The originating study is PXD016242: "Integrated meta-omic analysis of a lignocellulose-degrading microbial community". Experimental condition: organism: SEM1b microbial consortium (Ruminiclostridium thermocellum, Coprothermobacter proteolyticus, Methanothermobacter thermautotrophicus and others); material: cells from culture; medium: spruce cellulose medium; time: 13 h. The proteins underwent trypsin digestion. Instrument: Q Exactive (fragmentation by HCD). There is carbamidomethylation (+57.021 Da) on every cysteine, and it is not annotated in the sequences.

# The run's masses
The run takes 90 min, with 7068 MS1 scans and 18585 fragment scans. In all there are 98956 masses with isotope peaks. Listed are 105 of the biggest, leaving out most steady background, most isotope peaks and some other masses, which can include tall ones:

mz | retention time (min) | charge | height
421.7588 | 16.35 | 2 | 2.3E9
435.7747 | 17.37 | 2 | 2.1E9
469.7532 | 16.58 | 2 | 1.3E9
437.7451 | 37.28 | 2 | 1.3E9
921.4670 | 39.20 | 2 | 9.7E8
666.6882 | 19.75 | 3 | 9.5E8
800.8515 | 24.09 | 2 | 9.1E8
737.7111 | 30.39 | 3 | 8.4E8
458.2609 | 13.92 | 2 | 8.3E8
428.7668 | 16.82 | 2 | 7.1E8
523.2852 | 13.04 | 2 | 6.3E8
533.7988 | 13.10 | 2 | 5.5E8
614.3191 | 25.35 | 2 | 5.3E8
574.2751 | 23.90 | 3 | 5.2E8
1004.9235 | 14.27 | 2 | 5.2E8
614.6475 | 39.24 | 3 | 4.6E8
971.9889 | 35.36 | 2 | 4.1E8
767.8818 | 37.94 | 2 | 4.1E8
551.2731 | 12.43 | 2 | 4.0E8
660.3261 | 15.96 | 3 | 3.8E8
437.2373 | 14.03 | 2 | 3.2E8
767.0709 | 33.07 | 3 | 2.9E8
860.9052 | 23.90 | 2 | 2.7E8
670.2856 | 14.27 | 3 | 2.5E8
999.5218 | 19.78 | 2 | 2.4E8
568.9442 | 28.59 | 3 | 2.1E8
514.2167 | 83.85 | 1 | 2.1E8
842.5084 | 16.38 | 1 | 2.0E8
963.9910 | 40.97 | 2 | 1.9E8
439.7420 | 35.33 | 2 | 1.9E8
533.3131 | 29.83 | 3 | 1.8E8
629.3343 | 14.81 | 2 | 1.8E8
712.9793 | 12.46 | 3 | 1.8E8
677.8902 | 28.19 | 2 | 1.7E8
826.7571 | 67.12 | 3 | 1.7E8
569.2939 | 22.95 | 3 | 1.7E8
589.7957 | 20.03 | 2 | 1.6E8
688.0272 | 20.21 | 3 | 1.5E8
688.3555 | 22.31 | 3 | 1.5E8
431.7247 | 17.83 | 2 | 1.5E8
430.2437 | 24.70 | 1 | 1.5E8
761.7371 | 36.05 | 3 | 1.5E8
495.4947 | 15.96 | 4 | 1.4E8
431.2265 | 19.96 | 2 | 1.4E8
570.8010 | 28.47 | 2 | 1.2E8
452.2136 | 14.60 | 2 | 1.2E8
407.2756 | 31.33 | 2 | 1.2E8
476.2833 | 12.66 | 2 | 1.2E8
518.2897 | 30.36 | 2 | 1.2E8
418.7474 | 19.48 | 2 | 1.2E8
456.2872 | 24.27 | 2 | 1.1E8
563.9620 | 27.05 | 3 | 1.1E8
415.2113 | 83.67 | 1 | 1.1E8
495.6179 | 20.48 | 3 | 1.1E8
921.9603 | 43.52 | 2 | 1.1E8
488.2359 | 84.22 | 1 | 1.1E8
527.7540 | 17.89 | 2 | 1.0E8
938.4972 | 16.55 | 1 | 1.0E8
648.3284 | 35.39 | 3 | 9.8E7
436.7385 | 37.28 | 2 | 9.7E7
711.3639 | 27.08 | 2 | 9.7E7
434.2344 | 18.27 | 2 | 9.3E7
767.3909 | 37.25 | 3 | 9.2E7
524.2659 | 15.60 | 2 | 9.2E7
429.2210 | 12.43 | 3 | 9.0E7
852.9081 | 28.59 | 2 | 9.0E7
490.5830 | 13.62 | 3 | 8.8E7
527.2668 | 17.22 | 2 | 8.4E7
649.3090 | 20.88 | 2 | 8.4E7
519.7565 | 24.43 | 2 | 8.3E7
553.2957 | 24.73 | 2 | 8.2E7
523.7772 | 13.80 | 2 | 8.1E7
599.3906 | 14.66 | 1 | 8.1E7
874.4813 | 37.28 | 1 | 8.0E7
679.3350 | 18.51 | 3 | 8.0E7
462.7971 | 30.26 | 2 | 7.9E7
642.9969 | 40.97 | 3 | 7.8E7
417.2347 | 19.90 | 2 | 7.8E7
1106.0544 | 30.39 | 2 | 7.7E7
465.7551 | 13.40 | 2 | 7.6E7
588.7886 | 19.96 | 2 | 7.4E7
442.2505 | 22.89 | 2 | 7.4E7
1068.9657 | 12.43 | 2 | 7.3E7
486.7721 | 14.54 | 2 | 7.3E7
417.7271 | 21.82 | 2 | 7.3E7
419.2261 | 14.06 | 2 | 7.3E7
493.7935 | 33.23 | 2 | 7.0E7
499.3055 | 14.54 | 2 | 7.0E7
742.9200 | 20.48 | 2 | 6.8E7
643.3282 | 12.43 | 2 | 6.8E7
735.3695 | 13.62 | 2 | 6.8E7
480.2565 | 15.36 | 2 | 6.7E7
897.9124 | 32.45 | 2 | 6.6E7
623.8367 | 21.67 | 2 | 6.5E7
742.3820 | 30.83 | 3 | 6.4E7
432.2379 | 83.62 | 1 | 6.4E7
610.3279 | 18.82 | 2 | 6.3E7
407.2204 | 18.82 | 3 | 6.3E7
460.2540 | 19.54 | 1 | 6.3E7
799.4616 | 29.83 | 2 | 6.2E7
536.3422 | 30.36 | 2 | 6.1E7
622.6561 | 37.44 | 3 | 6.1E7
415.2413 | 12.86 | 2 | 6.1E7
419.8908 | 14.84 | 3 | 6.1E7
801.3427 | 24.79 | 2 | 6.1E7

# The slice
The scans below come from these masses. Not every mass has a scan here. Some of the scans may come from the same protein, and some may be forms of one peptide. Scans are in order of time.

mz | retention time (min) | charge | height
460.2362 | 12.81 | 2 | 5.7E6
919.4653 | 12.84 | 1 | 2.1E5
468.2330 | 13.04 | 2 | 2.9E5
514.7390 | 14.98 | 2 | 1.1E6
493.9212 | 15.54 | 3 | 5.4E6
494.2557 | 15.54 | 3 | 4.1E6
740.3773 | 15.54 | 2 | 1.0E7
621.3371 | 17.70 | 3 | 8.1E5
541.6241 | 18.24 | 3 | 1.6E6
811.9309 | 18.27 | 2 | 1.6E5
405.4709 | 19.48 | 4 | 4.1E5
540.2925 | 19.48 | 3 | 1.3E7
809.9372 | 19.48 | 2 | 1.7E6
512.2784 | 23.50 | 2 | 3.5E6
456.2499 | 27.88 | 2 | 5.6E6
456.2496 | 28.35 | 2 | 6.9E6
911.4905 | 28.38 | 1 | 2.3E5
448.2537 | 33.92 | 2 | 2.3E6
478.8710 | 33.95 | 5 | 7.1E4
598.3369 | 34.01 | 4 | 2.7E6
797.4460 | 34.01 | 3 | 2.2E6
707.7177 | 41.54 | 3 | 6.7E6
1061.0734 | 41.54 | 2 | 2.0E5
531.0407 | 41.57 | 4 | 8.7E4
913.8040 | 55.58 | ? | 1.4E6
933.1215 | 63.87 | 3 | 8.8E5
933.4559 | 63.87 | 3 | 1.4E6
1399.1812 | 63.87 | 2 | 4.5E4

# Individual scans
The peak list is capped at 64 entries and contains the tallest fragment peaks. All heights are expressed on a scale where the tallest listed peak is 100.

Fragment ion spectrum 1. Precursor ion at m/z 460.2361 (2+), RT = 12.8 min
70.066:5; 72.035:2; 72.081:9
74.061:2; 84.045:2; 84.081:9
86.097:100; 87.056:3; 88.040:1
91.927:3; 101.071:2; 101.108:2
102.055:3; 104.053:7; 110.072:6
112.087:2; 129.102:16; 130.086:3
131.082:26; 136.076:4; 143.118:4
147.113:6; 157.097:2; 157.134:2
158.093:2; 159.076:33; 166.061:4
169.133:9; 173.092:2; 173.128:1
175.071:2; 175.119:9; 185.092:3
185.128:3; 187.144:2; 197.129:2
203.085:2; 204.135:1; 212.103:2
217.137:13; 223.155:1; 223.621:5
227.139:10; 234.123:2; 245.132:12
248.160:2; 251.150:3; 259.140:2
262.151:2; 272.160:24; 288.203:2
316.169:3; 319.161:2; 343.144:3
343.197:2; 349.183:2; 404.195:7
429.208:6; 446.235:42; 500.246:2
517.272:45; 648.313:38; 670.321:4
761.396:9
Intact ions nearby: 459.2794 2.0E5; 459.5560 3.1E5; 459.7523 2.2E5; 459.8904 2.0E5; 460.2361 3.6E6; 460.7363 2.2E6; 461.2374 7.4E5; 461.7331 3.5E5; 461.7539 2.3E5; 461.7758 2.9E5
Peak identities: 70.066 is immonium P, 86.097 is immonium L/I, 104.053 is immonium M, 112.087 is immonium R-NH3, 131.082 is a(2), 157.097 is internal-PS-CO, 157.134 is internal-AL-CO, 158.093 is y(1)-NH3, 159.076 is b(2), 175.071 is internal-SS, 175.119 is y(1), 185.092 is internal-PS, 185.128 is internal-AL, 203.085 is internal-MA, 217.137 is internal-LM-CO, 223.621 is y(4) 2+, 245.132 is internal-LM, 259.140 is y(5) 2+, 262.151 is y(2), 272.160 is b(3), 316.169 is internal-ALM, 349.183 is y(3), 429.208 is y(4)-NH3, 446.235 is y(4), 500.246 is y(5)-NH3, 517.272 is y(5), 648.313 is y(6), 761.396 is y(7)
Best hit: SALMAPSSR
Assignment confidence: 0.99

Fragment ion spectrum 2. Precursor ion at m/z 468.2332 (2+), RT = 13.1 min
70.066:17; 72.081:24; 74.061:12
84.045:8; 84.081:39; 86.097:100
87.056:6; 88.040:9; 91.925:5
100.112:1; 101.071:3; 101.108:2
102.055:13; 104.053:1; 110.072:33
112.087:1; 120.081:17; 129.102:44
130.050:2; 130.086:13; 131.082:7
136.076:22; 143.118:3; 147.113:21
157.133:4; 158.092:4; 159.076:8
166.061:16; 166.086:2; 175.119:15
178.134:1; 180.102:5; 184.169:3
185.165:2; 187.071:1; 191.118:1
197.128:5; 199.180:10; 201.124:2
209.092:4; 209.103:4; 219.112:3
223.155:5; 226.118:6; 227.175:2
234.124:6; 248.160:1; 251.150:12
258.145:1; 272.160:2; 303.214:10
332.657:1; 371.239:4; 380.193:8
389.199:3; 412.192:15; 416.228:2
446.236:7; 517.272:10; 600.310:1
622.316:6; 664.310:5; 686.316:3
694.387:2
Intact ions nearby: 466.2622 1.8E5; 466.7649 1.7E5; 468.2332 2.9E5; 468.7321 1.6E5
Compared with scan 1, this peptide measures about 15.99 Da heavier. Recurring here: that scan's b(2), b(3), y(1), y(4) and y(5). Moved by the same mass: scan 1's y(6) to 664.310.
Peak identities: 70.066 is immonium P, 86.097 is immonium L/I, 104.053 is immonium M, 112.087 is immonium R-NH3, 131.082 is a(2), 158.092 is y(1)-NH3, 159.076 is b(2), 175.119 is y(1), 272.160 is b(3), 332.657 is y(6) 2+, 380.193 is y(7)-H2O 2+, 389.199 is y(7) 2+, 446.236 is y(4), 517.272 is y(5), 600.310 is y(6)-CH4SO, 664.310 is y(6)
Best hit: SALM[+15.9949]APSSR
Assignment confidence: 0.98

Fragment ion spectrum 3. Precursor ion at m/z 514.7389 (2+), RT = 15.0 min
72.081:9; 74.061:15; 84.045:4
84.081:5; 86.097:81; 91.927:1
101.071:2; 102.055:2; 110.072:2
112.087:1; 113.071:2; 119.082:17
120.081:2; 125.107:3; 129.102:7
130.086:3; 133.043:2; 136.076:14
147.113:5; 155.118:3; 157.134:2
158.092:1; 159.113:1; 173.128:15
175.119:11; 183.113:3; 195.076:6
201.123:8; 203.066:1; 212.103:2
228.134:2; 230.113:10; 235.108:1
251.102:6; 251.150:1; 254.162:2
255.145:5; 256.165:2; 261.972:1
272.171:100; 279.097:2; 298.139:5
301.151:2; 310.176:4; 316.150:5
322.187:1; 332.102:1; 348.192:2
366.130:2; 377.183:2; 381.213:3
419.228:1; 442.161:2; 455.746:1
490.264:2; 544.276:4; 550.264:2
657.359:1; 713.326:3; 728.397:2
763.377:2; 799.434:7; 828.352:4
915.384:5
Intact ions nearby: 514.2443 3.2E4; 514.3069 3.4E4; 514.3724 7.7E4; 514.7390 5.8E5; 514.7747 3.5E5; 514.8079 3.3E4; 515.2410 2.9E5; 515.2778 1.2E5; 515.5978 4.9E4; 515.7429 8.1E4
Peak identities: 86.097 is immonium L/I, 112.087 is immonium R-NH3, 136.076 is immonium Y, 158.092 is y(1)-NH3, 173.128 is a(2), 175.119 is y(1), 183.113 is b(2)-H2O, 201.123 is b(2), 203.066 is internal-SD, 251.102 is internal-DY-CO, 254.162 is y(2)-H2O, 255.145 is y(2)-NH3, 272.171 is y(2), 279.097 is internal-DY, 298.139 is b(3)-H2O, 316.150 is b(3), 366.130 is internal-SDY, 442.161 is internal-DYY, 550.264 is y(4), 713.326 is y(5), 828.352 is y(6), 915.384 is y(7)
Best hit: LSDYYDPR
Assignment confidence: 0.99

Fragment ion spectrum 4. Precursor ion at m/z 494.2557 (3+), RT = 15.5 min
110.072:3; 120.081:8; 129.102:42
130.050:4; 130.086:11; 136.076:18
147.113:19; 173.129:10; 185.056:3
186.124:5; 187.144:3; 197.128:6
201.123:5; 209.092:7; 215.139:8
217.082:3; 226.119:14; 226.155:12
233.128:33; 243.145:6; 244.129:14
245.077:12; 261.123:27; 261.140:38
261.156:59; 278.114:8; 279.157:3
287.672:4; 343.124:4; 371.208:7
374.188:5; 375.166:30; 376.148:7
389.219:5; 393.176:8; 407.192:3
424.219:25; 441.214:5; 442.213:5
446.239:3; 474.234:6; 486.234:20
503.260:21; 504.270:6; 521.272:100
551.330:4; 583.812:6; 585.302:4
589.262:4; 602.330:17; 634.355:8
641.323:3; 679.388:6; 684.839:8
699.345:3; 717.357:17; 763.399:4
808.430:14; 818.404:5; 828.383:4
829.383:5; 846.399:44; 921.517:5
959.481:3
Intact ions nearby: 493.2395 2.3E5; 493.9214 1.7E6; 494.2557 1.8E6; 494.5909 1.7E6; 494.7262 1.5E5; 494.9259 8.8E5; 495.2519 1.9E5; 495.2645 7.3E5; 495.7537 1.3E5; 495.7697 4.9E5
Peak identities: 129.102 is y(1)-H2O, 130.086 is y(1)-NH3, 136.076 is immonium Y, 147.113 is y(1), 217.082 is internal-DE-CO, 226.155 is b(2), 233.128 is internal-PY-CO, 243.145 is y(2)-H2O, 244.129 is y(2)-NH3, 245.077 is internal-DE, 261.123 is internal-PY, 261.140 is y(4) 2+, 261.156 is y(2), 278.114 is internal-YN, 371.208 is b(3)-H2O, 375.166 is internal-PYN, 389.219 is b(3), 407.192 is y(3)-NH3, 424.219 is y(3), 474.234 is internal-PYNV, 486.234 is b(4)-NH3, 503.260 is b(4), 521.272 is y(4), 585.302 is b(5)-NH3, 589.262 is internal-PYNVD, 602.330 is b(5), 634.355 is y(5), 699.345 is b(6)-H2O, 717.357 is b(6), 763.399 is y(6), 818.404 is a(7), 828.383 is b(7)-H2O, 829.383 is b(7)-H2O 13C, 846.399 is b(7), 959.481 is b(8)
Best hit: KPYNVDELPYNK selected as M+1
Assignment confidence: 0.99

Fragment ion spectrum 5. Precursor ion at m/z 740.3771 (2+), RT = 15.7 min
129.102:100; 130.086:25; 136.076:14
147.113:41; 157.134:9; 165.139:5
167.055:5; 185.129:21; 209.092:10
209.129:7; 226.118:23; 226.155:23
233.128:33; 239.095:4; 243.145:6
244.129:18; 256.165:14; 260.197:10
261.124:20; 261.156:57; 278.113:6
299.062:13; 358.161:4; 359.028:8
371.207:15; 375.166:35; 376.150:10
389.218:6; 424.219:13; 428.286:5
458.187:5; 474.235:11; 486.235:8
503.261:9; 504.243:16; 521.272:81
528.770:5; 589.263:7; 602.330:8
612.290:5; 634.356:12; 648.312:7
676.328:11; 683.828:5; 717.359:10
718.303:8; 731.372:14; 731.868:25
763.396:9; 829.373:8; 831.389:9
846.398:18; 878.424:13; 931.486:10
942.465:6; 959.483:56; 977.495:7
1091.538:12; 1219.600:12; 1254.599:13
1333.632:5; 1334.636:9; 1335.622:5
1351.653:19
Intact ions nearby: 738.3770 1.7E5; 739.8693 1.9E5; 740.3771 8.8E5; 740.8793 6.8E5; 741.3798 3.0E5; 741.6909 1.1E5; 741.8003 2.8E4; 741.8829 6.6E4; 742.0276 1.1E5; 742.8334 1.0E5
Peak identities: 129.102 is y(1)-H2O, 130.086 is y(1)-NH3, 136.076 is immonium Y, 147.113 is y(1), 209.129 is b(2)-NH3, 226.155 is b(2), 233.128 is internal-PY-CO, 243.145 is y(2)-H2O, 244.129 is y(2)-NH3, 261.124 is internal-PY, 261.156 is y(2), 278.113 is internal-YN, 358.161 is internal-DEL, 371.207 is b(3)-H2O, 375.166 is internal-PYN, 389.218 is b(3), 424.219 is y(3), 458.187 is internal-NVDE, 474.235 is internal-PYNV, 486.235 is b(4)-NH3, 503.261 is b(4), 504.243 is y(4)-NH3, 521.272 is y(4), 528.770 is b(9) 2+, 589.263 is internal-PYNVD, 602.330 is b(5), 634.356 is y(5), 676.328 is y(11) 2+, 717.359 is b(6), 718.303 is internal-PYNVDE, 731.372 is precursor-H2O 2+, 731.868 is precursor-NH3 2+, 763.396 is y(6), 829.373 is b(7)-NH3, 846.398 is b(7), 878.424 is y(7), 931.486 is a(8), 942.465 is b(8)-NH3, 959.483 is b(8), 977.495 is y(8), 1091.538 is y(9), 1219.600 is b(10), 1254.599 is y(10), 1333.632 is b(11), 1334.636 is y(11)-NH3, 1351.653 is y(11)
Best hit: KPYNVDELPYNK
Assignment confidence: 0.99

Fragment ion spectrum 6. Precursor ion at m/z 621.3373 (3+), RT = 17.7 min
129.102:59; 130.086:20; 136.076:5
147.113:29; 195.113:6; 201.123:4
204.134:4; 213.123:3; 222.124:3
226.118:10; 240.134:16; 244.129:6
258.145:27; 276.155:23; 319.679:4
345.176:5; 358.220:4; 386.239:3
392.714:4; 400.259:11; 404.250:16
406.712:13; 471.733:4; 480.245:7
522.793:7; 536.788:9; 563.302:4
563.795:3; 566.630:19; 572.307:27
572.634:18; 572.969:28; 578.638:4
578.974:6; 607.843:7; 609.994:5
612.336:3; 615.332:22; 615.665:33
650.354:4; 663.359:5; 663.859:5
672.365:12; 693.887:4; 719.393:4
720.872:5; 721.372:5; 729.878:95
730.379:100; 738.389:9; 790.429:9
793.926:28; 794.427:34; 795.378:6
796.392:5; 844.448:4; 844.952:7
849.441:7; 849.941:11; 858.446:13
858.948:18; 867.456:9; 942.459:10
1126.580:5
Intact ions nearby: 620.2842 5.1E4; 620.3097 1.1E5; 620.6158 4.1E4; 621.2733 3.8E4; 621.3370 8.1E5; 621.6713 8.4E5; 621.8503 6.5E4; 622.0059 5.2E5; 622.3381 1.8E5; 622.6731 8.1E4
Peak identities: 129.102 is y(1)-H2O, 130.086 is y(1)-NH3, 147.113 is y(1), 201.123 is internal-VT, 244.129 is internal-DK, 258.145 is y(2)-H2O, 276.155 is y(2), 345.176 is internal-TDK, 386.239 is y(3)-H2O, 404.250 is y(3), 406.712 is b(6) 2+, 471.733 is b(7)-NH3 2+, 480.245 is b(7) 2+, 536.788 is b(8) 2+, 563.302 is b(9)-H2O 2+, 563.795 is b(9)-NH3 2+, 572.307 is b(9) 2+, 615.332 is precursor-H2O 3+, 615.665 is precursor-NH3 3+, 663.359 is b(11)-H2O 2+, 663.859 is b(11)-H2O 2+ 13C, 672.365 is b(11) 2+, 719.393 is y(6), 720.872 is b(12)-H2O 2+, 721.372 is b(12)-H2O 2+ 13C, 729.878 is b(12) 2+, 730.379 is b(12) 2+ 13C, 790.429 is y(7), 793.926 is b(13) 2+, 794.427 is b(13) 2+ 13C, 849.441 is b(14)-H2O 2+, 849.941 is b(14)-NH3 2+, 858.446 is b(14) 2+, 858.948 is b(14) 2+ 13C, 942.459 is b(7)-NH3, 1126.580 is b(9)-NH3
Best hit: SRRPWEFIAVTDKEK
Assignment confidence: 0.99

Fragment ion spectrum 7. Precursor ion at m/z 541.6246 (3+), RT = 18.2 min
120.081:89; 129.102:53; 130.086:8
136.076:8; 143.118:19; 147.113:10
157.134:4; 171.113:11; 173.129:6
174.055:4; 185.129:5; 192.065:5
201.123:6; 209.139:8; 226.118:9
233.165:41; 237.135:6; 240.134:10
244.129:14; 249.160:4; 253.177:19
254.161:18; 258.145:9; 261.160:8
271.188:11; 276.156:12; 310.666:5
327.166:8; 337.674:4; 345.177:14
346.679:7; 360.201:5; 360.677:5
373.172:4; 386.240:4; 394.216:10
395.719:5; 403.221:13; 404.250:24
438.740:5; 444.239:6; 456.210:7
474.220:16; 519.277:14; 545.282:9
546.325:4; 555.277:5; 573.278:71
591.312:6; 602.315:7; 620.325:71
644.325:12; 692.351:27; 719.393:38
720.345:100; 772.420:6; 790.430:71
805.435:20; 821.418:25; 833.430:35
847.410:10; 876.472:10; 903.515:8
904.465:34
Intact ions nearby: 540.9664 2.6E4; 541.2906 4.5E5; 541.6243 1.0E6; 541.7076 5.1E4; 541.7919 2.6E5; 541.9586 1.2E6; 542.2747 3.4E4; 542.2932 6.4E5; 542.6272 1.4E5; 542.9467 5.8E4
Relative to scan 6, the neutral mass is about 239.14 Da lighter. The peaks in common include scan 6's y(1), y(2), y(3), y(6) and y(7). Moved by the same mass, divided by the ion's charge: that scan's b(7) 2+ to 360.677 (b(5) 2+ here).
Peak identities: 120.081 is immonium F, 129.102 is y(1)-H2O, 130.086 is y(1)-NH3, 143.118 is internal-AV-CO, 147.113 is y(1), 157.134 is internal-IA-CO, 171.113 is internal-AV, 173.129 is internal-VT-CO, 185.129 is internal-IA, 201.123 is internal-VT, 233.165 is internal-FI-CO, 237.135 is b(2)-NH3, 244.129 is internal-DK, 254.161 is b(2), 258.145 is y(2)-H2O, 261.160 is internal-FI, 276.156 is y(2), 310.666 is y(5) 2+, 327.166 is internal-TDK-H2O, 345.177 is internal-TDK, 360.201 is y(6) 2+, 360.677 is b(5) 2+, 373.172 is internal-DKE, 386.240 is y(3)-H2O, 395.719 is y(7) 2+, 404.250 is y(3), 444.239 is b(3), 474.220 is internal-TDKE, 519.277 is y(4), 545.282 is a(4), 573.278 is b(4), 602.315 is y(5)-H2O, 620.325 is y(5), 692.351 is a(5), 719.393 is y(6), 720.345 is b(5), 772.420 is y(7)-H2O, 790.430 is y(7), 805.435 is a(6), 833.430 is b(6), 876.472 is a(7), 903.515 is y(8), 904.465 is b(7)
Best hit: RPW[+3.9949]EFIAVTDKEK
Assignment confidence: 0.90

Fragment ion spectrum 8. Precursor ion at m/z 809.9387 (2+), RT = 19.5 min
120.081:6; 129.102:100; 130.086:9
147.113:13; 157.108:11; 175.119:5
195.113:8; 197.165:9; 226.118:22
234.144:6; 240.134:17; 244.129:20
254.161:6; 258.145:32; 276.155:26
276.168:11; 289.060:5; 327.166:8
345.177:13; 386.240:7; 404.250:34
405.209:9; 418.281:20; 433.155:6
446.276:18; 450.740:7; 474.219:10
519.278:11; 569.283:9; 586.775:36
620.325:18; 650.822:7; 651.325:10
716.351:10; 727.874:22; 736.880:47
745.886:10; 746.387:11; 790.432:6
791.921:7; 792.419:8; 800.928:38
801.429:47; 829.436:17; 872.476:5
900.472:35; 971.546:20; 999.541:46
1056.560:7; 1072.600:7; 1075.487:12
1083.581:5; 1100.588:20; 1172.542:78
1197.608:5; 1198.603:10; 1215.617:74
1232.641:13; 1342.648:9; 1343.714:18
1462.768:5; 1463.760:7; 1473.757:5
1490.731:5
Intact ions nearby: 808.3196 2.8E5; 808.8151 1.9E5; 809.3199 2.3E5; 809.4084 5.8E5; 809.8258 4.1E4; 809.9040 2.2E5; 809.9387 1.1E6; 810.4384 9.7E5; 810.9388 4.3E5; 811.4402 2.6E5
Against scan 7, this peptide measures about 3.99 Da lighter. Shared peaks include that scan's b(2), y(1), y(2), y(3), y(4), y(5) and y(7). Shifted by that mass: scan 7's b(4) to 569.283, b(5) to 716.351, b(6) to 829.436, b(7) to 900.472.
Peak identities: 120.081 is immonium F, 129.102 is y(1)-H2O, 130.086 is y(1)-NH3, 147.113 is y(1), 244.129 is internal-DK, 254.161 is b(2), 258.145 is y(2)-H2O, 276.155 is y(2), 327.166 is internal-TDK-H2O, 345.177 is internal-TDK, 386.240 is y(3)-H2O, 404.250 is y(3), 450.740 is b(7) 2+, 474.219 is internal-TDKE, 519.278 is y(4), 569.283 is b(4), 620.325 is y(5), 716.351 is b(5), 727.874 is b(12)-H2O 2+, 736.880 is b(12) 2+, 790.432 is y(7), 800.928 is precursor-H2O 2+, 801.429 is precursor-H2O 2+ 13C, 829.436 is b(6), 872.476 is a(7), 900.472 is b(7), 971.546 is a(8), 999.541 is b(8), 1072.600 is a(9), 1100.588 is b(9), 1197.608 is b(10)-H2O, 1215.617 is b(10), 1343.714 is b(11), 1462.768 is y(12), 1463.760 is y(12) 13C
Best hit: RPWEFIAVTDKEK
Assignment confidence: 0.90
Probable co-eluting peptide: KFGLPPVEETDETR (2+, m/z 809.41): 175.119 is y(1), 276.168 is y(2), 405.209 is y(3), 446.276 is b(4), 1075.487 is y(9), 1172.542 is y(10), 1342.648 is b(12)

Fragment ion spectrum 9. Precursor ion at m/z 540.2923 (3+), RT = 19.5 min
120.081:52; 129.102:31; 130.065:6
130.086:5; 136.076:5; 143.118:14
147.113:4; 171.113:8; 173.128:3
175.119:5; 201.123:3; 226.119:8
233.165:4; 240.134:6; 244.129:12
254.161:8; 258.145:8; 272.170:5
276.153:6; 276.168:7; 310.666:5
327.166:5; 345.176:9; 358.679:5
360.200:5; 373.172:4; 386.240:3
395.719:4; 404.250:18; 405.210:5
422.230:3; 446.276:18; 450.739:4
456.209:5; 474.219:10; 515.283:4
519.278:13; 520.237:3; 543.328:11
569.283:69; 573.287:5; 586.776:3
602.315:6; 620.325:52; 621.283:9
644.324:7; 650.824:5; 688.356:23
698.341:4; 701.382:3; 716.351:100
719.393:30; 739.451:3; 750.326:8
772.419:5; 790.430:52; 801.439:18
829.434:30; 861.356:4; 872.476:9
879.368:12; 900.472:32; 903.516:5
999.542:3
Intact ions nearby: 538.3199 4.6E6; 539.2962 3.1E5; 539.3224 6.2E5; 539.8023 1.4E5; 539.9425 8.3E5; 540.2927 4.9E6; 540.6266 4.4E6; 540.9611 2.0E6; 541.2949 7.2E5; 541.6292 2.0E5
Same neutral mass as scan 8, in a different charge state and at about the same time. Shared peaks include that scan's b(7) 2+, b(8), y(1), y(2), y(3), y(4), y(5) and y(7).
Peak identities: 120.081 is immonium F, 129.102 is y(1)-H2O, 130.086 is y(1)-NH3, 143.118 is internal-AV-CO, 147.113 is y(1), 171.113 is internal-AV, 173.128 is internal-VT-CO, 201.123 is internal-VT, 244.129 is internal-DK, 254.161 is b(2), 258.145 is y(2)-H2O, 276.153 is y(2), 310.666 is y(5) 2+, 327.166 is internal-TDK-H2O, 345.176 is internal-TDK, 358.679 is b(5) 2+, 360.200 is y(6) 2+, 373.172 is internal-DKE, 386.240 is y(3)-H2O, 395.719 is y(7) 2+, 404.250 is y(3), 422.230 is b(3)-H2O, 450.739 is b(7) 2+, 474.219 is internal-TDKE, 519.278 is y(4), 569.283 is b(4), 602.315 is y(5)-H2O, 620.325 is y(5), 688.356 is a(5), 698.341 is b(5)-H2O, 701.382 is y(6)-H2O, 716.351 is b(5), 719.393 is y(6), 772.419 is y(7)-H2O, 790.430 is y(7), 801.439 is a(6), 829.434 is b(6), 872.476 is a(7), 900.472 is b(7), 903.516 is y(8), 999.542 is b(8)
Best hit: RPWEFIAVTDKEK
Assignment confidence: 0.99

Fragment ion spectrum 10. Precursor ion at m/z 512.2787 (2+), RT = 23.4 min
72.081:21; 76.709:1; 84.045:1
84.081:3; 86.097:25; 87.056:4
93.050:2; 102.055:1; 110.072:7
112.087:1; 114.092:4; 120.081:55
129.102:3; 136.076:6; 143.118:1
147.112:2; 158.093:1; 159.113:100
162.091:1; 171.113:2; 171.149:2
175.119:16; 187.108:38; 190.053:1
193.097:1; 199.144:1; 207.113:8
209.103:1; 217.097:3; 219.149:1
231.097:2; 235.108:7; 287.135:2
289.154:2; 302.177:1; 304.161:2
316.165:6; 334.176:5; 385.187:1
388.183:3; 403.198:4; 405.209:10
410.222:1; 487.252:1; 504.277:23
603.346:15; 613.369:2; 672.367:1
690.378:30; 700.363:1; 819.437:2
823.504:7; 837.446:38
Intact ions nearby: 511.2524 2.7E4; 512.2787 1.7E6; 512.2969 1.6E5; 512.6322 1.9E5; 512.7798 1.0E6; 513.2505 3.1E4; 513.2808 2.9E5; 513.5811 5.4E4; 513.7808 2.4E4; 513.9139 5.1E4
Peak identities: 72.081 is immonium V, 84.045 is immonium E-H2O, 102.055 is immonium E, 112.087 is immonium R-NH3, 120.081 is immonium F, 158.093 is y(1)-NH3, 159.113 is a(2), 171.149 is internal-VV-CO, 175.119 is y(1), 187.108 is b(2), 199.144 is internal-VV, 207.113 is internal-FS-CO, 217.097 is internal-FS-H2O, 231.097 is internal-TE, 235.108 is internal-FS, 287.135 is y(2)-NH3, 302.177 is y(5) 2+, 304.161 is y(2), 316.165 is b(3)-H2O, 334.176 is b(3), 388.183 is y(3)-NH3, 403.198 is b(4)-H2O, 405.209 is y(3), 410.222 is y(7)-H2O 2+, 487.252 is y(4)-NH3, 504.277 is y(4), 603.346 is y(5), 672.367 is y(6)-H2O, 690.378 is y(6), 819.437 is y(7)-H2O, 837.446 is y(7)
Best hit: SVFSVVTER
Assignment confidence: 0.99

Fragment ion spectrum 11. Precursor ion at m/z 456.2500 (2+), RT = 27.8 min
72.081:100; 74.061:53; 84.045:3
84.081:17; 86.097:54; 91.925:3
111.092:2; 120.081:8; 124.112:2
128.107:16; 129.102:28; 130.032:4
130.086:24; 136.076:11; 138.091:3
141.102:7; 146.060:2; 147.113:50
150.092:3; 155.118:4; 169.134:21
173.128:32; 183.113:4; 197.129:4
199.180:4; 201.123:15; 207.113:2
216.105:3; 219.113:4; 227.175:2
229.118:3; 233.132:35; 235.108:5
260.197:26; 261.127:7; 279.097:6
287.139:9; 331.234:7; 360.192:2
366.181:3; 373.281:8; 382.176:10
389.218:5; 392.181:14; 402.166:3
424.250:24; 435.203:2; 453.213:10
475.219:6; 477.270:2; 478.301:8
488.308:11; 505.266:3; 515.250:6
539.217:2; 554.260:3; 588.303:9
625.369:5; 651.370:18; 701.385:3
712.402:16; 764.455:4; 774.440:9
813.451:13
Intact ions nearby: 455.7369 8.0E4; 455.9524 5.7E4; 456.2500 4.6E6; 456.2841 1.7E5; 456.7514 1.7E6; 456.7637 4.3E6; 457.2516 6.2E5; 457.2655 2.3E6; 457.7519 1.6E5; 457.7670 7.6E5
Peak identities: 84.081 is immonium K-NH3, 86.097 is immonium L/I, 129.102 is y(1)-H2O, 130.086 is y(1)-NH3, 136.076 is immonium Y, 147.113 is y(1), 197.129 is b(2)-CH4SO, 233.132 is a(2), 260.197 is y(2), 261.127 is b(2), 360.192 is b(3)-CH4SO, 373.281 is y(3), 392.181 is internal-LYD, 424.250 is precursor-CH4SO 2+, 475.219 is b(4)-CH4SO, 488.308 is y(4), 505.266 is internal-LYDL, 539.217 is b(4), 588.303 is b(5)-CH4SO, 651.370 is y(5), 701.385 is b(6)-CH4SO, 764.455 is y(6)
Best hit: M[+15.9949]LYDLLK
Assignment confidence: 0.99

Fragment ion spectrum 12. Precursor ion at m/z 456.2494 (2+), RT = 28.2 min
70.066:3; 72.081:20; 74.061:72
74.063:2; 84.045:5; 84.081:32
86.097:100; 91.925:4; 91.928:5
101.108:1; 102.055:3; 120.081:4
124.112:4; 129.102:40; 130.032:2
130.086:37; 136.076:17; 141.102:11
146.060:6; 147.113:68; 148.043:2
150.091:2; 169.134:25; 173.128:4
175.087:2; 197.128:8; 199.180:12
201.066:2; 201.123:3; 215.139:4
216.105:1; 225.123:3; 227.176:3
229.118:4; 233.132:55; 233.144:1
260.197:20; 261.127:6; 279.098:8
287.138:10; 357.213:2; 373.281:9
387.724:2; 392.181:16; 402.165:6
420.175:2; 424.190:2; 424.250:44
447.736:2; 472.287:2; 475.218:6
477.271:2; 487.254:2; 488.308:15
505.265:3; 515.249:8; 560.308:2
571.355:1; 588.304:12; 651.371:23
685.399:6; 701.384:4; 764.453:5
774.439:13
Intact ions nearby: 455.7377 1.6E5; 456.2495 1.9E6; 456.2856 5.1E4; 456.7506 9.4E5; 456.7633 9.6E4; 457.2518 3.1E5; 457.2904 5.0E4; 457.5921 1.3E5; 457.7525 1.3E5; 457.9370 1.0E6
The same precursor as scan 11 and at about the same time. The peaks in common include that scan's b(2), y(1), y(2), y(3), y(4), y(5) and y(6).
Peak identities: 84.081 is immonium K-NH3, 86.097 is immonium L/I, 101.108 is immonium K, 129.102 is y(1)-H2O, 130.086 is y(1)-NH3, 136.076 is immonium Y, 147.113 is y(1), 197.128 is b(2)-CH4SO, 199.180 is internal-LL-CO, 201.123 is internal-DL-CO, 227.176 is internal-LL, 229.118 is internal-DL, 233.132 is a(2), 260.197 is y(2), 261.127 is b(2), 279.098 is internal-YD, 373.281 is y(3), 392.181 is internal-LYD, 424.190 is b(3), 424.250 is precursor-CH4SO 2+, 447.736 is precursor-NH3 2+, 475.218 is b(4)-CH4SO, 488.308 is y(4), 505.265 is internal-LYDL, 588.304 is b(5)-CH4SO, 651.371 is y(5), 701.384 is b(6)-CH4SO, 764.453 is y(6)
Best hit: M[+15.9949]LYDLLK
Assignment confidence: 0.99

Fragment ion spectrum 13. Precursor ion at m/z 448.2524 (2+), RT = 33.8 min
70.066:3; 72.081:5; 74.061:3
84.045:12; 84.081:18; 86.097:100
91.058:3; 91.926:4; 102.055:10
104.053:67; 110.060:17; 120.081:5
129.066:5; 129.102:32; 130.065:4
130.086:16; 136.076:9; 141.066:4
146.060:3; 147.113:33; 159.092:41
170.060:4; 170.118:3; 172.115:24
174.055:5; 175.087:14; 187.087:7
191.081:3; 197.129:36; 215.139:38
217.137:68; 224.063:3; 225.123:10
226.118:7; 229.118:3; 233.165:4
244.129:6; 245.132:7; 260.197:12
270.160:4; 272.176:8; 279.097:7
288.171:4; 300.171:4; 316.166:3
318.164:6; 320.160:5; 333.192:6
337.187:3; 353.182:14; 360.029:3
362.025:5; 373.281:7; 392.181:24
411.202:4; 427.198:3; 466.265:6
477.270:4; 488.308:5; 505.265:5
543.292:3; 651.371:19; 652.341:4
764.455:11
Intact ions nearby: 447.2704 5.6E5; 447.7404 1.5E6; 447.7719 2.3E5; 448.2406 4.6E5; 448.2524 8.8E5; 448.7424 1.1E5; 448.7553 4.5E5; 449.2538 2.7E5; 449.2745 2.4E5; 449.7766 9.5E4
Relative to scan 12, this peptide measures about 15.99 Da lighter. Recurring here: that scan's y(1), y(2), y(3), y(4), y(5) and y(6). Shifted by that mass: scan 12's b(2) to 245.132.
Peak identities: 84.081 is immonium K-NH3, 86.097 is immonium L/I, 104.053 is immonium M, 129.102 is y(1)-H2O, 130.086 is y(1)-NH3, 136.076 is immonium Y, 147.113 is y(1), 217.137 is a(2), 229.118 is internal-DL, 245.132 is b(2), 260.197 is y(2), 279.097 is internal-YD, 373.281 is y(3), 392.181 is internal-LYD, 488.308 is y(4), 505.265 is internal-LYDL, 651.371 is y(5), 764.455 is y(6)
Best hit: MLYDLLK
Assignment confidence: 0.99

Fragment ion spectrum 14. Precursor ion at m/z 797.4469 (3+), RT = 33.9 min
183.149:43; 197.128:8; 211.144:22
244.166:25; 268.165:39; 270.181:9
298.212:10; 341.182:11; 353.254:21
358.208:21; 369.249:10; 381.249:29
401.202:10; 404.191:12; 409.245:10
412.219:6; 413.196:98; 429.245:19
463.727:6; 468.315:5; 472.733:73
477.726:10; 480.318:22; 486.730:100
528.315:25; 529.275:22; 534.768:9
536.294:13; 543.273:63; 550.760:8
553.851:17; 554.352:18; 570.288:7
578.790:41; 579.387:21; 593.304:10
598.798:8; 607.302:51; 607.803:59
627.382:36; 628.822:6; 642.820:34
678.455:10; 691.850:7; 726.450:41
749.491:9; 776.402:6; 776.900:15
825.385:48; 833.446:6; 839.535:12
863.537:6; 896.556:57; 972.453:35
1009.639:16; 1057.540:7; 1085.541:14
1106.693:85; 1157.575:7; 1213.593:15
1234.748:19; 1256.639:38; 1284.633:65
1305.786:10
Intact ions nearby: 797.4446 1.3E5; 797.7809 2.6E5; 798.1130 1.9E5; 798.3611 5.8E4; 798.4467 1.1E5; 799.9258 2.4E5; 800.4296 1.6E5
Peak identities: 183.149 is internal-PL-CO, 211.144 is internal-PL, 244.166 is y(2), 268.165 is internal-PLG, 270.181 is internal-GIV, 298.212 is internal-VVV, 341.182 is y(3)-NH3, 358.208 is y(3), 369.249 is internal-GIVV, 381.249 is internal-PLGI, 404.191 is b(7)-H2O 2+, 412.219 is y(4)-NH3, 413.196 is b(7) 2+, 429.245 is y(4), 477.726 is b(8)-H2O 2+, 480.318 is internal-PLGIV, 486.730 is b(8) 2+, 528.315 is y(5), 536.294 is b(4), 543.273 is b(9) 2+, 553.851 is y(11) 2+, 554.352 is y(11) 2+ 13C, 578.790 is b(10) 2+, 579.387 is internal-PLGIVV, 607.302 is b(11) 2+, 607.803 is b(11) 2+ 13C, 627.382 is y(6), 642.820 is b(12) 2+, 726.450 is y(7), 776.402 is b(15) 2+, 825.385 is b(7), 839.535 is y(8), 896.556 is y(9), 972.453 is b(8), 1009.639 is y(10), 1057.540 is a(9), 1085.541 is b(9), 1106.693 is y(11), 1213.593 is b(11), 1234.748 is y(13), 1256.639 is a(12), 1284.633 is b(12), 1305.786 is y(14)
Best hit: IREHSSDFLAGAPLGIVVVANPK
Assignment confidence: 0.99

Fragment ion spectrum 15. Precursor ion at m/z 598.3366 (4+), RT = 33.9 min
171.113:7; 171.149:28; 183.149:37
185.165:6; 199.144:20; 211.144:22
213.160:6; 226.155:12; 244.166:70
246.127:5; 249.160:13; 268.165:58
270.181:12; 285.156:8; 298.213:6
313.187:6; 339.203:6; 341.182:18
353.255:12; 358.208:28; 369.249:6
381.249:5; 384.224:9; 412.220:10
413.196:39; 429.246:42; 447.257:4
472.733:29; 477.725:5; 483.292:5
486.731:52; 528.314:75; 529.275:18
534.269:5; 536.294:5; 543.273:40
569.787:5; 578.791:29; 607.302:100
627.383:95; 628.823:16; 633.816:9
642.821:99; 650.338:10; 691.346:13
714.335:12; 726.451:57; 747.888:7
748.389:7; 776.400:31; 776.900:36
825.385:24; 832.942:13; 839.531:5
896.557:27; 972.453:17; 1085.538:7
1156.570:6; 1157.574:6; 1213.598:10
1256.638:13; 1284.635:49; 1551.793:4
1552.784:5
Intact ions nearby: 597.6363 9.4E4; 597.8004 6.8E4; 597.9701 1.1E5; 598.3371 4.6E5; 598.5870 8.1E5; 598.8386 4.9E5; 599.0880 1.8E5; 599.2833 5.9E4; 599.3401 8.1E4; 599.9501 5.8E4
The same neutral mass as scan 14, in a different charge state and at about the same time. Shared peaks include that scan's y(2), y(3), y(4), y(5), y(6), y(7), y(8) and y(9).
Peak identities: 171.113 is internal-LG, 171.149 is internal-VV-CO, 183.149 is internal-PL-CO, 185.165 is internal-IV-CO, 199.144 is internal-VV, 211.144 is internal-PL, 213.160 is internal-IV, 226.155 is y(2)-H2O, 244.166 is y(2), 268.165 is internal-PLG, 270.181 is internal-GIV, 285.156 is internal-VAN, 298.213 is internal-VVV, 313.187 is internal-LAGA, 339.203 is internal-GAPL, 341.182 is y(3)-NH3, 358.208 is y(3), 369.249 is internal-GIVV, 381.249 is internal-PLGI, 384.224 is internal-VVAN, 412.220 is y(4)-NH3, 413.196 is b(7) 2+, 429.246 is y(4), 477.725 is b(8)-H2O 2+, 486.731 is b(8) 2+, 528.314 is y(5), 534.269 is b(9)-H2O 2+, 536.294 is b(4), 543.273 is b(9) 2+, 569.787 is b(10)-H2O 2+, 578.791 is b(10) 2+, 607.302 is b(11) 2+, 627.383 is y(6), 633.816 is b(12)-H2O 2+, 642.821 is b(12) 2+, 691.346 is b(13) 2+, 726.451 is y(7), 747.888 is b(14) 2+, 748.389 is b(14) 2+ 13C, 776.400 is b(15) 2+, 776.900 is b(15) 2+ 13C, 825.385 is b(7), 832.942 is b(16) 2+, 839.531 is y(8), 896.557 is y(9), 972.453 is b(8), 1085.538 is b(9), 1156.570 is b(10), 1157.574 is b(10) 13C, 1213.598 is b(11), 1256.638 is a(12), 1284.635 is b(12), 1551.793 is b(15), 1552.784 is b(15) 13C
Best hit: IREHSSDFLAGAPLGIVVVANPK
Assignment confidence: 0.99

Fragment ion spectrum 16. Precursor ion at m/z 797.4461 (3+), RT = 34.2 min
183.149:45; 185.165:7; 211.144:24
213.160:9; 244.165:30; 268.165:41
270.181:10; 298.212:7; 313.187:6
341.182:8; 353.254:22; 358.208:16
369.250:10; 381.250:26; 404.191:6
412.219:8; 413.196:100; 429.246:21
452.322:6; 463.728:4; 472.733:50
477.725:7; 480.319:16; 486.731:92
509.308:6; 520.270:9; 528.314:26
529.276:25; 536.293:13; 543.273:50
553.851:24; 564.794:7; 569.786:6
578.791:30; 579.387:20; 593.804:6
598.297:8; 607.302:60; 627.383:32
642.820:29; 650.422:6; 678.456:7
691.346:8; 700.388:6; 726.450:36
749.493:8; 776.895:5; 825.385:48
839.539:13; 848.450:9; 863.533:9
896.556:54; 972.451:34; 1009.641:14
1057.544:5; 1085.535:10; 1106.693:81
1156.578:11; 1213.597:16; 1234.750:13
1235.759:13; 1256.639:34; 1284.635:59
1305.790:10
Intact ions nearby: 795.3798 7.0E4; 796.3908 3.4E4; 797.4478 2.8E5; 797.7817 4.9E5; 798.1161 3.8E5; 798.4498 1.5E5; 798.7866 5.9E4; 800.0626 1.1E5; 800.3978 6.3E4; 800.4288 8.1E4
The same neutral mass as scan 15, at another charge and at about the same time. Recurring here: that scan's y(2), y(3), y(4), y(5), y(6), y(7), y(8) and y(9).
Peak identities: 183.149 is internal-PL-CO, 185.165 is internal-IV-CO, 211.144 is internal-PL, 213.160 is internal-IV, 244.165 is y(2), 268.165 is internal-PLG, 270.181 is internal-GIV, 298.212 is internal-VVV, 313.187 is internal-LAGA, 341.182 is y(3)-NH3, 358.208 is y(3), 369.250 is internal-GIVV, 381.250 is internal-PLGI, 404.191 is b(7)-H2O 2+, 412.219 is y(4)-NH3, 413.196 is b(7) 2+, 429.246 is y(4), 477.725 is b(8)-H2O 2+, 480.319 is internal-PLGIV, 486.731 is b(8) 2+, 528.314 is y(5), 536.293 is b(4), 543.273 is b(9) 2+, 553.851 is y(11) 2+, 569.786 is b(10)-H2O 2+, 578.791 is b(10) 2+, 579.387 is internal-PLGIVV, 598.297 is b(11)-H2O 2+, 607.302 is b(11) 2+, 627.383 is y(6), 642.820 is b(12) 2+, 691.346 is b(13) 2+, 726.450 is y(7), 825.385 is b(7), 839.539 is y(8), 896.556 is y(9), 972.451 is b(8), 1009.641 is y(10), 1057.544 is a(9), 1085.535 is b(9), 1106.693 is y(11), 1156.578 is b(10), 1213.597 is b(11), 1234.750 is y(13), 1235.759 is y(13) 13C, 1256.639 is a(12), 1284.635 is b(12), 1305.790 is y(14)
Best hit: IREHSSDFLAGAPLGIVVVANPK
Assignment confidence: 0.99

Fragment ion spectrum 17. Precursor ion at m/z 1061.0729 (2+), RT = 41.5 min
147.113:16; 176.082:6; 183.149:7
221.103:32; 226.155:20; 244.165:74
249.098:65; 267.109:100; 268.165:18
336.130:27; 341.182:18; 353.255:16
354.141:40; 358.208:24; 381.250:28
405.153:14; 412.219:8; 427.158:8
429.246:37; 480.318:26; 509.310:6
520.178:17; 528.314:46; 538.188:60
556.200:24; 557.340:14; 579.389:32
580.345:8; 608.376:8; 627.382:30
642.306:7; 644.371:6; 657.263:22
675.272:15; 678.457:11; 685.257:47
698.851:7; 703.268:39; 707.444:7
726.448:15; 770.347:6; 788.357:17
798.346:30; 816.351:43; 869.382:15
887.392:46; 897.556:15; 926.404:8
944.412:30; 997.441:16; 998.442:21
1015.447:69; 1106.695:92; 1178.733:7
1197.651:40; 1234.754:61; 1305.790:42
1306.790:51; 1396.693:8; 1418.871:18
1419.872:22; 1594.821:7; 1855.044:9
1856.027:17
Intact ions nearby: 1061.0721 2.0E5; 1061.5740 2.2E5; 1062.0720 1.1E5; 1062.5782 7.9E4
Relative to scan 16, this peptide measures about 269.19 Da lighter. Shared peaks include scan 16's y(3), y(4), y(5), y(6), y(7), y(11), y(13) and y(14). Shifted by that mass: scan 16's b(4) to 267.109 (b(2) here), b(7) to 556.200 (b(5) here), b(8) to 703.268 (b(6) here), b(9) to 816.351 (b(7) here), b(10) to 887.392 (b(8) here).
Peak identities: 147.113 is y(1), 226.155 is y(2)-H2O, 244.165 is y(2), 249.098 is b(2)-H2O, 267.109 is b(2), 268.165 is internal-PLG, 336.130 is b(3)-H2O, 341.182 is y(3)-NH3, 354.141 is b(3), 358.208 is y(3), 381.250 is internal-PLGI, 412.219 is y(4)-NH3, 427.158 is internal-HSSD, 429.246 is y(4), 480.318 is internal-PLGIV, 528.314 is y(5), 538.188 is b(5)-H2O, 556.200 is b(5), 579.389 is internal-PLGIVV, 627.382 is y(6), 675.272 is a(6), 685.257 is b(6)-H2O, 703.268 is b(6), 726.448 is y(7), 788.357 is a(7), 798.346 is b(7)-H2O, 816.351 is b(7), 869.382 is b(8)-H2O, 887.392 is b(8), 926.404 is b(9)-H2O, 944.412 is b(9), 997.441 is b(10)-H2O, 1015.447 is b(10), 1106.695 is y(11), 1234.754 is y(13), 1305.790 is y(14), 1306.790 is y(14) 13C, 1418.871 is y(15), 1419.872 is y(15) 13C, 1855.044 is y(19)
Best hit: EHSSDFLAGAPLGIVVVANPK
Assignment confidence: 0.99

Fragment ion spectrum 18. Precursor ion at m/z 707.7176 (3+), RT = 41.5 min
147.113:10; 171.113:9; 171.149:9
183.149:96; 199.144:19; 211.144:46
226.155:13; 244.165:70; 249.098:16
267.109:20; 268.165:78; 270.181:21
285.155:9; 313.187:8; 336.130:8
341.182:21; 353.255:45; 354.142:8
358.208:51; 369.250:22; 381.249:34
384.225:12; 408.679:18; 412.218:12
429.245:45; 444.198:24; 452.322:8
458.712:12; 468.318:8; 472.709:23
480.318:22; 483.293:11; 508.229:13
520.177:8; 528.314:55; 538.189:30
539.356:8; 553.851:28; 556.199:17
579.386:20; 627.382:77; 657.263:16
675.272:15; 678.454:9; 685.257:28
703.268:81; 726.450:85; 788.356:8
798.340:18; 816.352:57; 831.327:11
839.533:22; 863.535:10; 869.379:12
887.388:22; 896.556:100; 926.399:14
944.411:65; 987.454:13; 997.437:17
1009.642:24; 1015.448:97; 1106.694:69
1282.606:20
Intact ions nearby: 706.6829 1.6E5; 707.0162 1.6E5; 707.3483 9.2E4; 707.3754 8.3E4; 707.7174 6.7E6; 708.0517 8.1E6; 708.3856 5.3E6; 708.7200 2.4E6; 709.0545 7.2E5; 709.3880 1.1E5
The same neutral mass as scan 17, at another charge and at about the same time. Recurring here: scan 17's y(1), y(2), y(3), y(4), y(5), y(6), y(7) and y(11).
Peak identities: 147.113 is y(1), 171.113 is internal-LG, 171.149 is internal-VV-CO, 183.149 is internal-PL-CO, 199.144 is internal-VV, 211.144 is internal-PL, 226.155 is y(2)-H2O, 244.165 is y(2), 249.098 is b(2)-H2O, 267.109 is b(2), 268.165 is internal-PLG, 270.181 is internal-GIV, 285.155 is internal-VAN, 313.187 is internal-LAGA, 336.130 is b(3)-H2O, 341.182 is y(3)-NH3, 354.142 is b(3), 358.208 is y(3), 369.250 is internal-GIVV, 381.249 is internal-PLGI, 384.225 is internal-VVAN, 408.679 is b(7) 2+, 412.218 is y(4)-NH3, 429.245 is y(4), 444.198 is b(8) 2+, 472.709 is b(9) 2+, 480.318 is internal-PLGIV, 508.229 is b(10) 2+, 528.314 is y(5), 538.189 is b(5)-H2O, 553.851 is y(11) 2+, 556.199 is b(5), 579.386 is internal-PLGIVV, 627.382 is y(6), 675.272 is a(6), 685.257 is b(6)-H2O, 703.268 is b(6), 726.450 is y(7), 788.356 is a(7), 798.340 is b(7)-H2O, 816.352 is b(7), 839.533 is y(8), 869.379 is b(8)-H2O, 887.388 is b(8), 896.556 is y(9), 926.399 is b(9)-H2O, 944.411 is b(9), 987.454 is a(10), 997.437 is b(10)-H2O, 1009.642 is y(10), 1015.448 is b(10), 1106.694 is y(11), 1282.606 is b(13)
Best hit: EHSSDFLAGAPLGIVVVANPK
Assignment confidence: 0.99

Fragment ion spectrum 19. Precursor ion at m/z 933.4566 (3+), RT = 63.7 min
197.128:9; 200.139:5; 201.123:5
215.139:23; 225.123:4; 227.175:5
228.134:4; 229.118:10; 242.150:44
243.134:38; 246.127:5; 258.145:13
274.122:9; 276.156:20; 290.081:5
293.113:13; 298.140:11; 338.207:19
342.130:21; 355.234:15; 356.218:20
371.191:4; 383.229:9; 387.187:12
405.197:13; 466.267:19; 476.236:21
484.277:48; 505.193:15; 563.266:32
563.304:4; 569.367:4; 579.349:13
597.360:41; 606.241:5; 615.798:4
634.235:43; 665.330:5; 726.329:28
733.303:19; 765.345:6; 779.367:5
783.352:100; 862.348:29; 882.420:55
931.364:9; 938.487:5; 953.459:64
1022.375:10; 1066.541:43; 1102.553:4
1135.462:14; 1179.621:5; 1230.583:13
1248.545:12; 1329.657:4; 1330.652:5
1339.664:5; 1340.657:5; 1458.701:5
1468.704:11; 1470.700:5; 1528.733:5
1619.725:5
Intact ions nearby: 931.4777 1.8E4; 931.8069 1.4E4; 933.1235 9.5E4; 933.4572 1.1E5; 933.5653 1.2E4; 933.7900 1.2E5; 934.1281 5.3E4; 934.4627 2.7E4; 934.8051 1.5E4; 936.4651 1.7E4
Peak identities: 201.123 is internal-EV-CO, 215.139 is a(2), 225.123 is b(2)-H2O, 227.175 is internal-IL, 228.134 is internal-AVG, 229.118 is internal-EV, 242.150 is internal-LQ, 243.134 is b(2), 246.127 is internal-CI-CO, 258.145 is y(2)-H2O, 274.122 is internal-CI, 276.156 is y(2), 290.081 is internal-EC, 293.113 is internal-EY, 338.207 is b(3)-H2O, 342.130 is internal-PDE, 355.234 is internal-ILQ, 356.218 is b(3), 387.187 is y(3)-H2O, 405.197 is y(3), 466.267 is b(4)-H2O, 476.236 is y(4), 484.277 is b(4), 505.193 is internal-PDEY, 563.266 is y(5), 569.367 is a(5), 579.349 is b(5)-H2O, 597.360 is b(5), 634.235 is internal-PDEYE, 726.329 is y(6), 733.303 is internal-PDEYEV, 765.345 is y(7)-H2O, 783.352 is y(7), 882.420 is y(8), 938.487 is b(8), 953.459 is y(9), 1066.541 is y(10), 1179.621 is y(11), 1230.583 is b(10), 1329.657 is b(11), 1330.652 is b(11) 13C, 1339.664 is y(12), 1340.657 is y(12) 13C, 1458.701 is b(12), 1468.704 is y(13)
Best hit: EILQIPDEYEVECIIAVGYSAEEK selected as M+1
Assignment confidence: 0.99

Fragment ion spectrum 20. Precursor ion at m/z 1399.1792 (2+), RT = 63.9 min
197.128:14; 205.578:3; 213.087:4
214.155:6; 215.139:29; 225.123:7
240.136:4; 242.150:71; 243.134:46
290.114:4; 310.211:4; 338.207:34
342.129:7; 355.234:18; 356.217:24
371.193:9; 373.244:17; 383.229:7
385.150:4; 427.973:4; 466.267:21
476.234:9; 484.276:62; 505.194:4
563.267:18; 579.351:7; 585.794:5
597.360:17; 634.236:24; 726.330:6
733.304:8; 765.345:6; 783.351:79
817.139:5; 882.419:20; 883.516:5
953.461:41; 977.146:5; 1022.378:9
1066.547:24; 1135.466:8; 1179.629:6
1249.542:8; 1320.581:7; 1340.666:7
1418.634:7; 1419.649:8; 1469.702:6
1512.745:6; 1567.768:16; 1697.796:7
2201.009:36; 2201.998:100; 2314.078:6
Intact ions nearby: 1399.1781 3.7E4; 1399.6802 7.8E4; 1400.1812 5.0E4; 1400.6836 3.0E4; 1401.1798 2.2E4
Peak identities: 213.087 is internal-PD, 214.155 is internal-LQ-CO, 215.139 is a(2), 225.123 is b(2)-H2O, 242.150 is internal-LQ, 243.134 is b(2), 338.207 is b(3)-H2O, 342.129 is internal-PDE, 355.234 is internal-ILQ, 356.217 is b(3), 466.267 is b(4)-H2O, 476.234 is y(4), 484.276 is b(4), 505.194 is internal-PDEY, 563.267 is y(5), 579.351 is b(5)-H2O, 597.360 is b(5), 634.236 is internal-PDEYE, 726.330 is y(6), 733.304 is internal-PDEYEV, 765.345 is y(7)-H2O, 783.351 is y(7), 882.419 is y(8), 953.461 is y(9), 1066.547 is y(10), 1179.629 is y(11), 1567.768 is y(14), 2201.009 is y(19), 2314.078 is y(20)
Best hit: EILQIPDEYEVECIIAVGYSAEEK
Assignment confidence: 0.99

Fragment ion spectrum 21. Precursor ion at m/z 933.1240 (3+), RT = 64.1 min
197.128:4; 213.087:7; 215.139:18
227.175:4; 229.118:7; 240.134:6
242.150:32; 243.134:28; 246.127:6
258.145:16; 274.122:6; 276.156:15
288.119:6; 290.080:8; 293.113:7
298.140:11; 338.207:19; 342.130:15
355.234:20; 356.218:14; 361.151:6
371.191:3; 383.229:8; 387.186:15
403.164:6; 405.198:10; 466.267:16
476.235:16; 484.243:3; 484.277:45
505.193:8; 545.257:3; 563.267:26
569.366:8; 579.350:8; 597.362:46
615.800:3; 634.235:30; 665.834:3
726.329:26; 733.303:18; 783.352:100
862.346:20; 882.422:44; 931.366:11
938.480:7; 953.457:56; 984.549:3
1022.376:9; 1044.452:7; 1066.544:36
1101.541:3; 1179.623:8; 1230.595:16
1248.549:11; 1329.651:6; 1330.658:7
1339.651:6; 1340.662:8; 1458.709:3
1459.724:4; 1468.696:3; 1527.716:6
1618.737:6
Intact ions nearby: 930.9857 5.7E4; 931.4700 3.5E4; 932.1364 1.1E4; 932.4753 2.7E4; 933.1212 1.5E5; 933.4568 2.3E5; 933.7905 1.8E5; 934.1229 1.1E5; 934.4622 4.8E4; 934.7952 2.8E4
The same neutral mass as scan 20, at another charge and at about the same time. Recurring here: scan 20's y(4), y(5), y(6), y(7), y(8), y(9), y(10) and y(11).
Peak identities: 213.087 is internal-PD, 215.139 is a(2), 227.175 is internal-IL, 229.118 is internal-EV, 242.150 is internal-LQ, 243.134 is b(2), 246.127 is internal-CI-CO, 258.145 is y(2)-H2O, 274.122 is internal-CI, 276.156 is y(2), 288.119 is internal-SAE, 290.080 is internal-EC, 293.113 is internal-EY, 338.207 is b(3)-H2O, 342.130 is internal-PDE, 355.234 is internal-ILQ, 356.218 is b(3), 387.186 is y(3)-H2O, 403.164 is internal-ECI, 405.198 is y(3), 466.267 is b(4)-H2O, 476.235 is y(4), 484.277 is b(4), 505.193 is internal-PDEY, 545.257 is y(5)-H2O, 563.267 is y(5), 569.366 is a(5), 579.350 is b(5)-H2O, 597.362 is b(5), 634.235 is internal-PDEYE, 726.329 is y(6), 733.303 is internal-PDEYEV, 783.352 is y(7), 882.422 is y(8), 938.480 is b(8), 953.457 is y(9), 1066.544 is y(10), 1101.541 is b(9), 1179.623 is y(11), 1230.595 is b(10), 1329.651 is b(11), 1330.658 is b(11) 13C, 1339.651 is y(12), 1340.662 is y(12) 13C, 1458.709 is b(12), 1459.724 is b(12) 13C, 1468.696 is y(13), 1618.737 is b(13)
Best hit: EILQIPDEYEVECIIAVGYSAEEK
Assignment confidence: 0.99

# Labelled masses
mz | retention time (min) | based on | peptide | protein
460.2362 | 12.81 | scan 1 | SALMAPSSR | Nitroreductase (A3DCY6)
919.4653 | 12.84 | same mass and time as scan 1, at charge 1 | SALMAPSSR | Nitroreductase (A3DCY6)
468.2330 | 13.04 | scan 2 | SALM[+15.9949]APSSR | Nitroreductase (A3DCY6)
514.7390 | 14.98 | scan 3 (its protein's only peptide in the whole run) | LSDYYDPR | yugP (rests on one peptide)
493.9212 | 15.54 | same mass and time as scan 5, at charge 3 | KPYNVDELPYNK | Nitroreductase (A3DCY6)
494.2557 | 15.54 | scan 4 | KPYNVDELPYNK selected as M+1 | Nitroreductase (A3DCY6)
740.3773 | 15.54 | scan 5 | KPYNVDELPYNK | Nitroreductase (A3DCY6)
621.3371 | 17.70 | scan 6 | SRRPWEFIAVTDKEK | Nitroreductase (A3DCY6)
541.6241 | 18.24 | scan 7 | RPW[+3.9949]EFIAVTDKEK | Nitroreductase (A3DCY6)
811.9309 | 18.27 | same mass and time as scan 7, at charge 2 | RPW[+3.9949]EFIAVTDKEK | Nitroreductase (A3DCY6)
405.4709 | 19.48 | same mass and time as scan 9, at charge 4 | RPWEFIAVTDKEK | Nitroreductase (A3DCY6)
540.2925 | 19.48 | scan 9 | RPWEFIAVTDKEK | Nitroreductase (A3DCY6)
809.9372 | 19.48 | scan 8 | RPWEFIAVTDKEK | Nitroreductase (A3DCY6)
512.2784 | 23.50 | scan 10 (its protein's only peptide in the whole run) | SVFSVVTER | Oligopeptide transport system permease protein AppB (B5Y895) (rests on one peptide)
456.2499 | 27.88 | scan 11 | M[+15.9949]LYDLLK | Nitroreductase (A3DCY6)
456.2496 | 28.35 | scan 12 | M[+15.9949]LYDLLK | Nitroreductase (A3DCY6)
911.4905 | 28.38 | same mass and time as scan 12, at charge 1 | M[+15.9949]LYDLLK | Nitroreductase (A3DCY6)
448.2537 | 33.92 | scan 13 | MLYDLLK | Nitroreductase (A3DCY6)
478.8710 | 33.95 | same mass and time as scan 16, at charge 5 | IREHSSDFLAGAPLGIVVVANPK | Nitroreductase (A3DCY6)
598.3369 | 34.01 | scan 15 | IREHSSDFLAGAPLGIVVVANPK | Nitroreductase (A3DCY6)
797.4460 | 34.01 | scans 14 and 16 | IREHSSDFLAGAPLGIVVVANPK | Nitroreductase (A3DCY6)
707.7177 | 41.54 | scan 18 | EHSSDFLAGAPLGIVVVANPK | Nitroreductase (A3DCY6)
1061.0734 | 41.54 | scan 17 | EHSSDFLAGAPLGIVVVANPK | Nitroreductase (A3DCY6)
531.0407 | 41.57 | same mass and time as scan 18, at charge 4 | EHSSDFLAGAPLGIVVVANPK | Nitroreductase (A3DCY6)
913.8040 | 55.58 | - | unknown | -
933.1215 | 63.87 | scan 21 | EILQIPDEYEVECIIAVGYSAEEK | Nitroreductase (A3DCY6)
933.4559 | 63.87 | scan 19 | EILQIPDEYEVECIIAVGYSAEEK selected as M+1 | Nitroreductase (A3DCY6)
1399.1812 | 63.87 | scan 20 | EILQIPDEYEVECIIAVGYSAEEK | Nitroreductase (A3DCY6)

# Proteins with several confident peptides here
- Scans 1, 2, 4, 5, 6, 7, 8, 9, 11, 12, 13, 14, 15, 16, 17, 18, 19, 20 and 21: 8 peptides of Nitroreductase (Cthe_0579, A3DCY6, Acetivibrio thermocellus). These scans cover residues 1-7, 31-54, 61-83 and 132-167 of its 173 residues.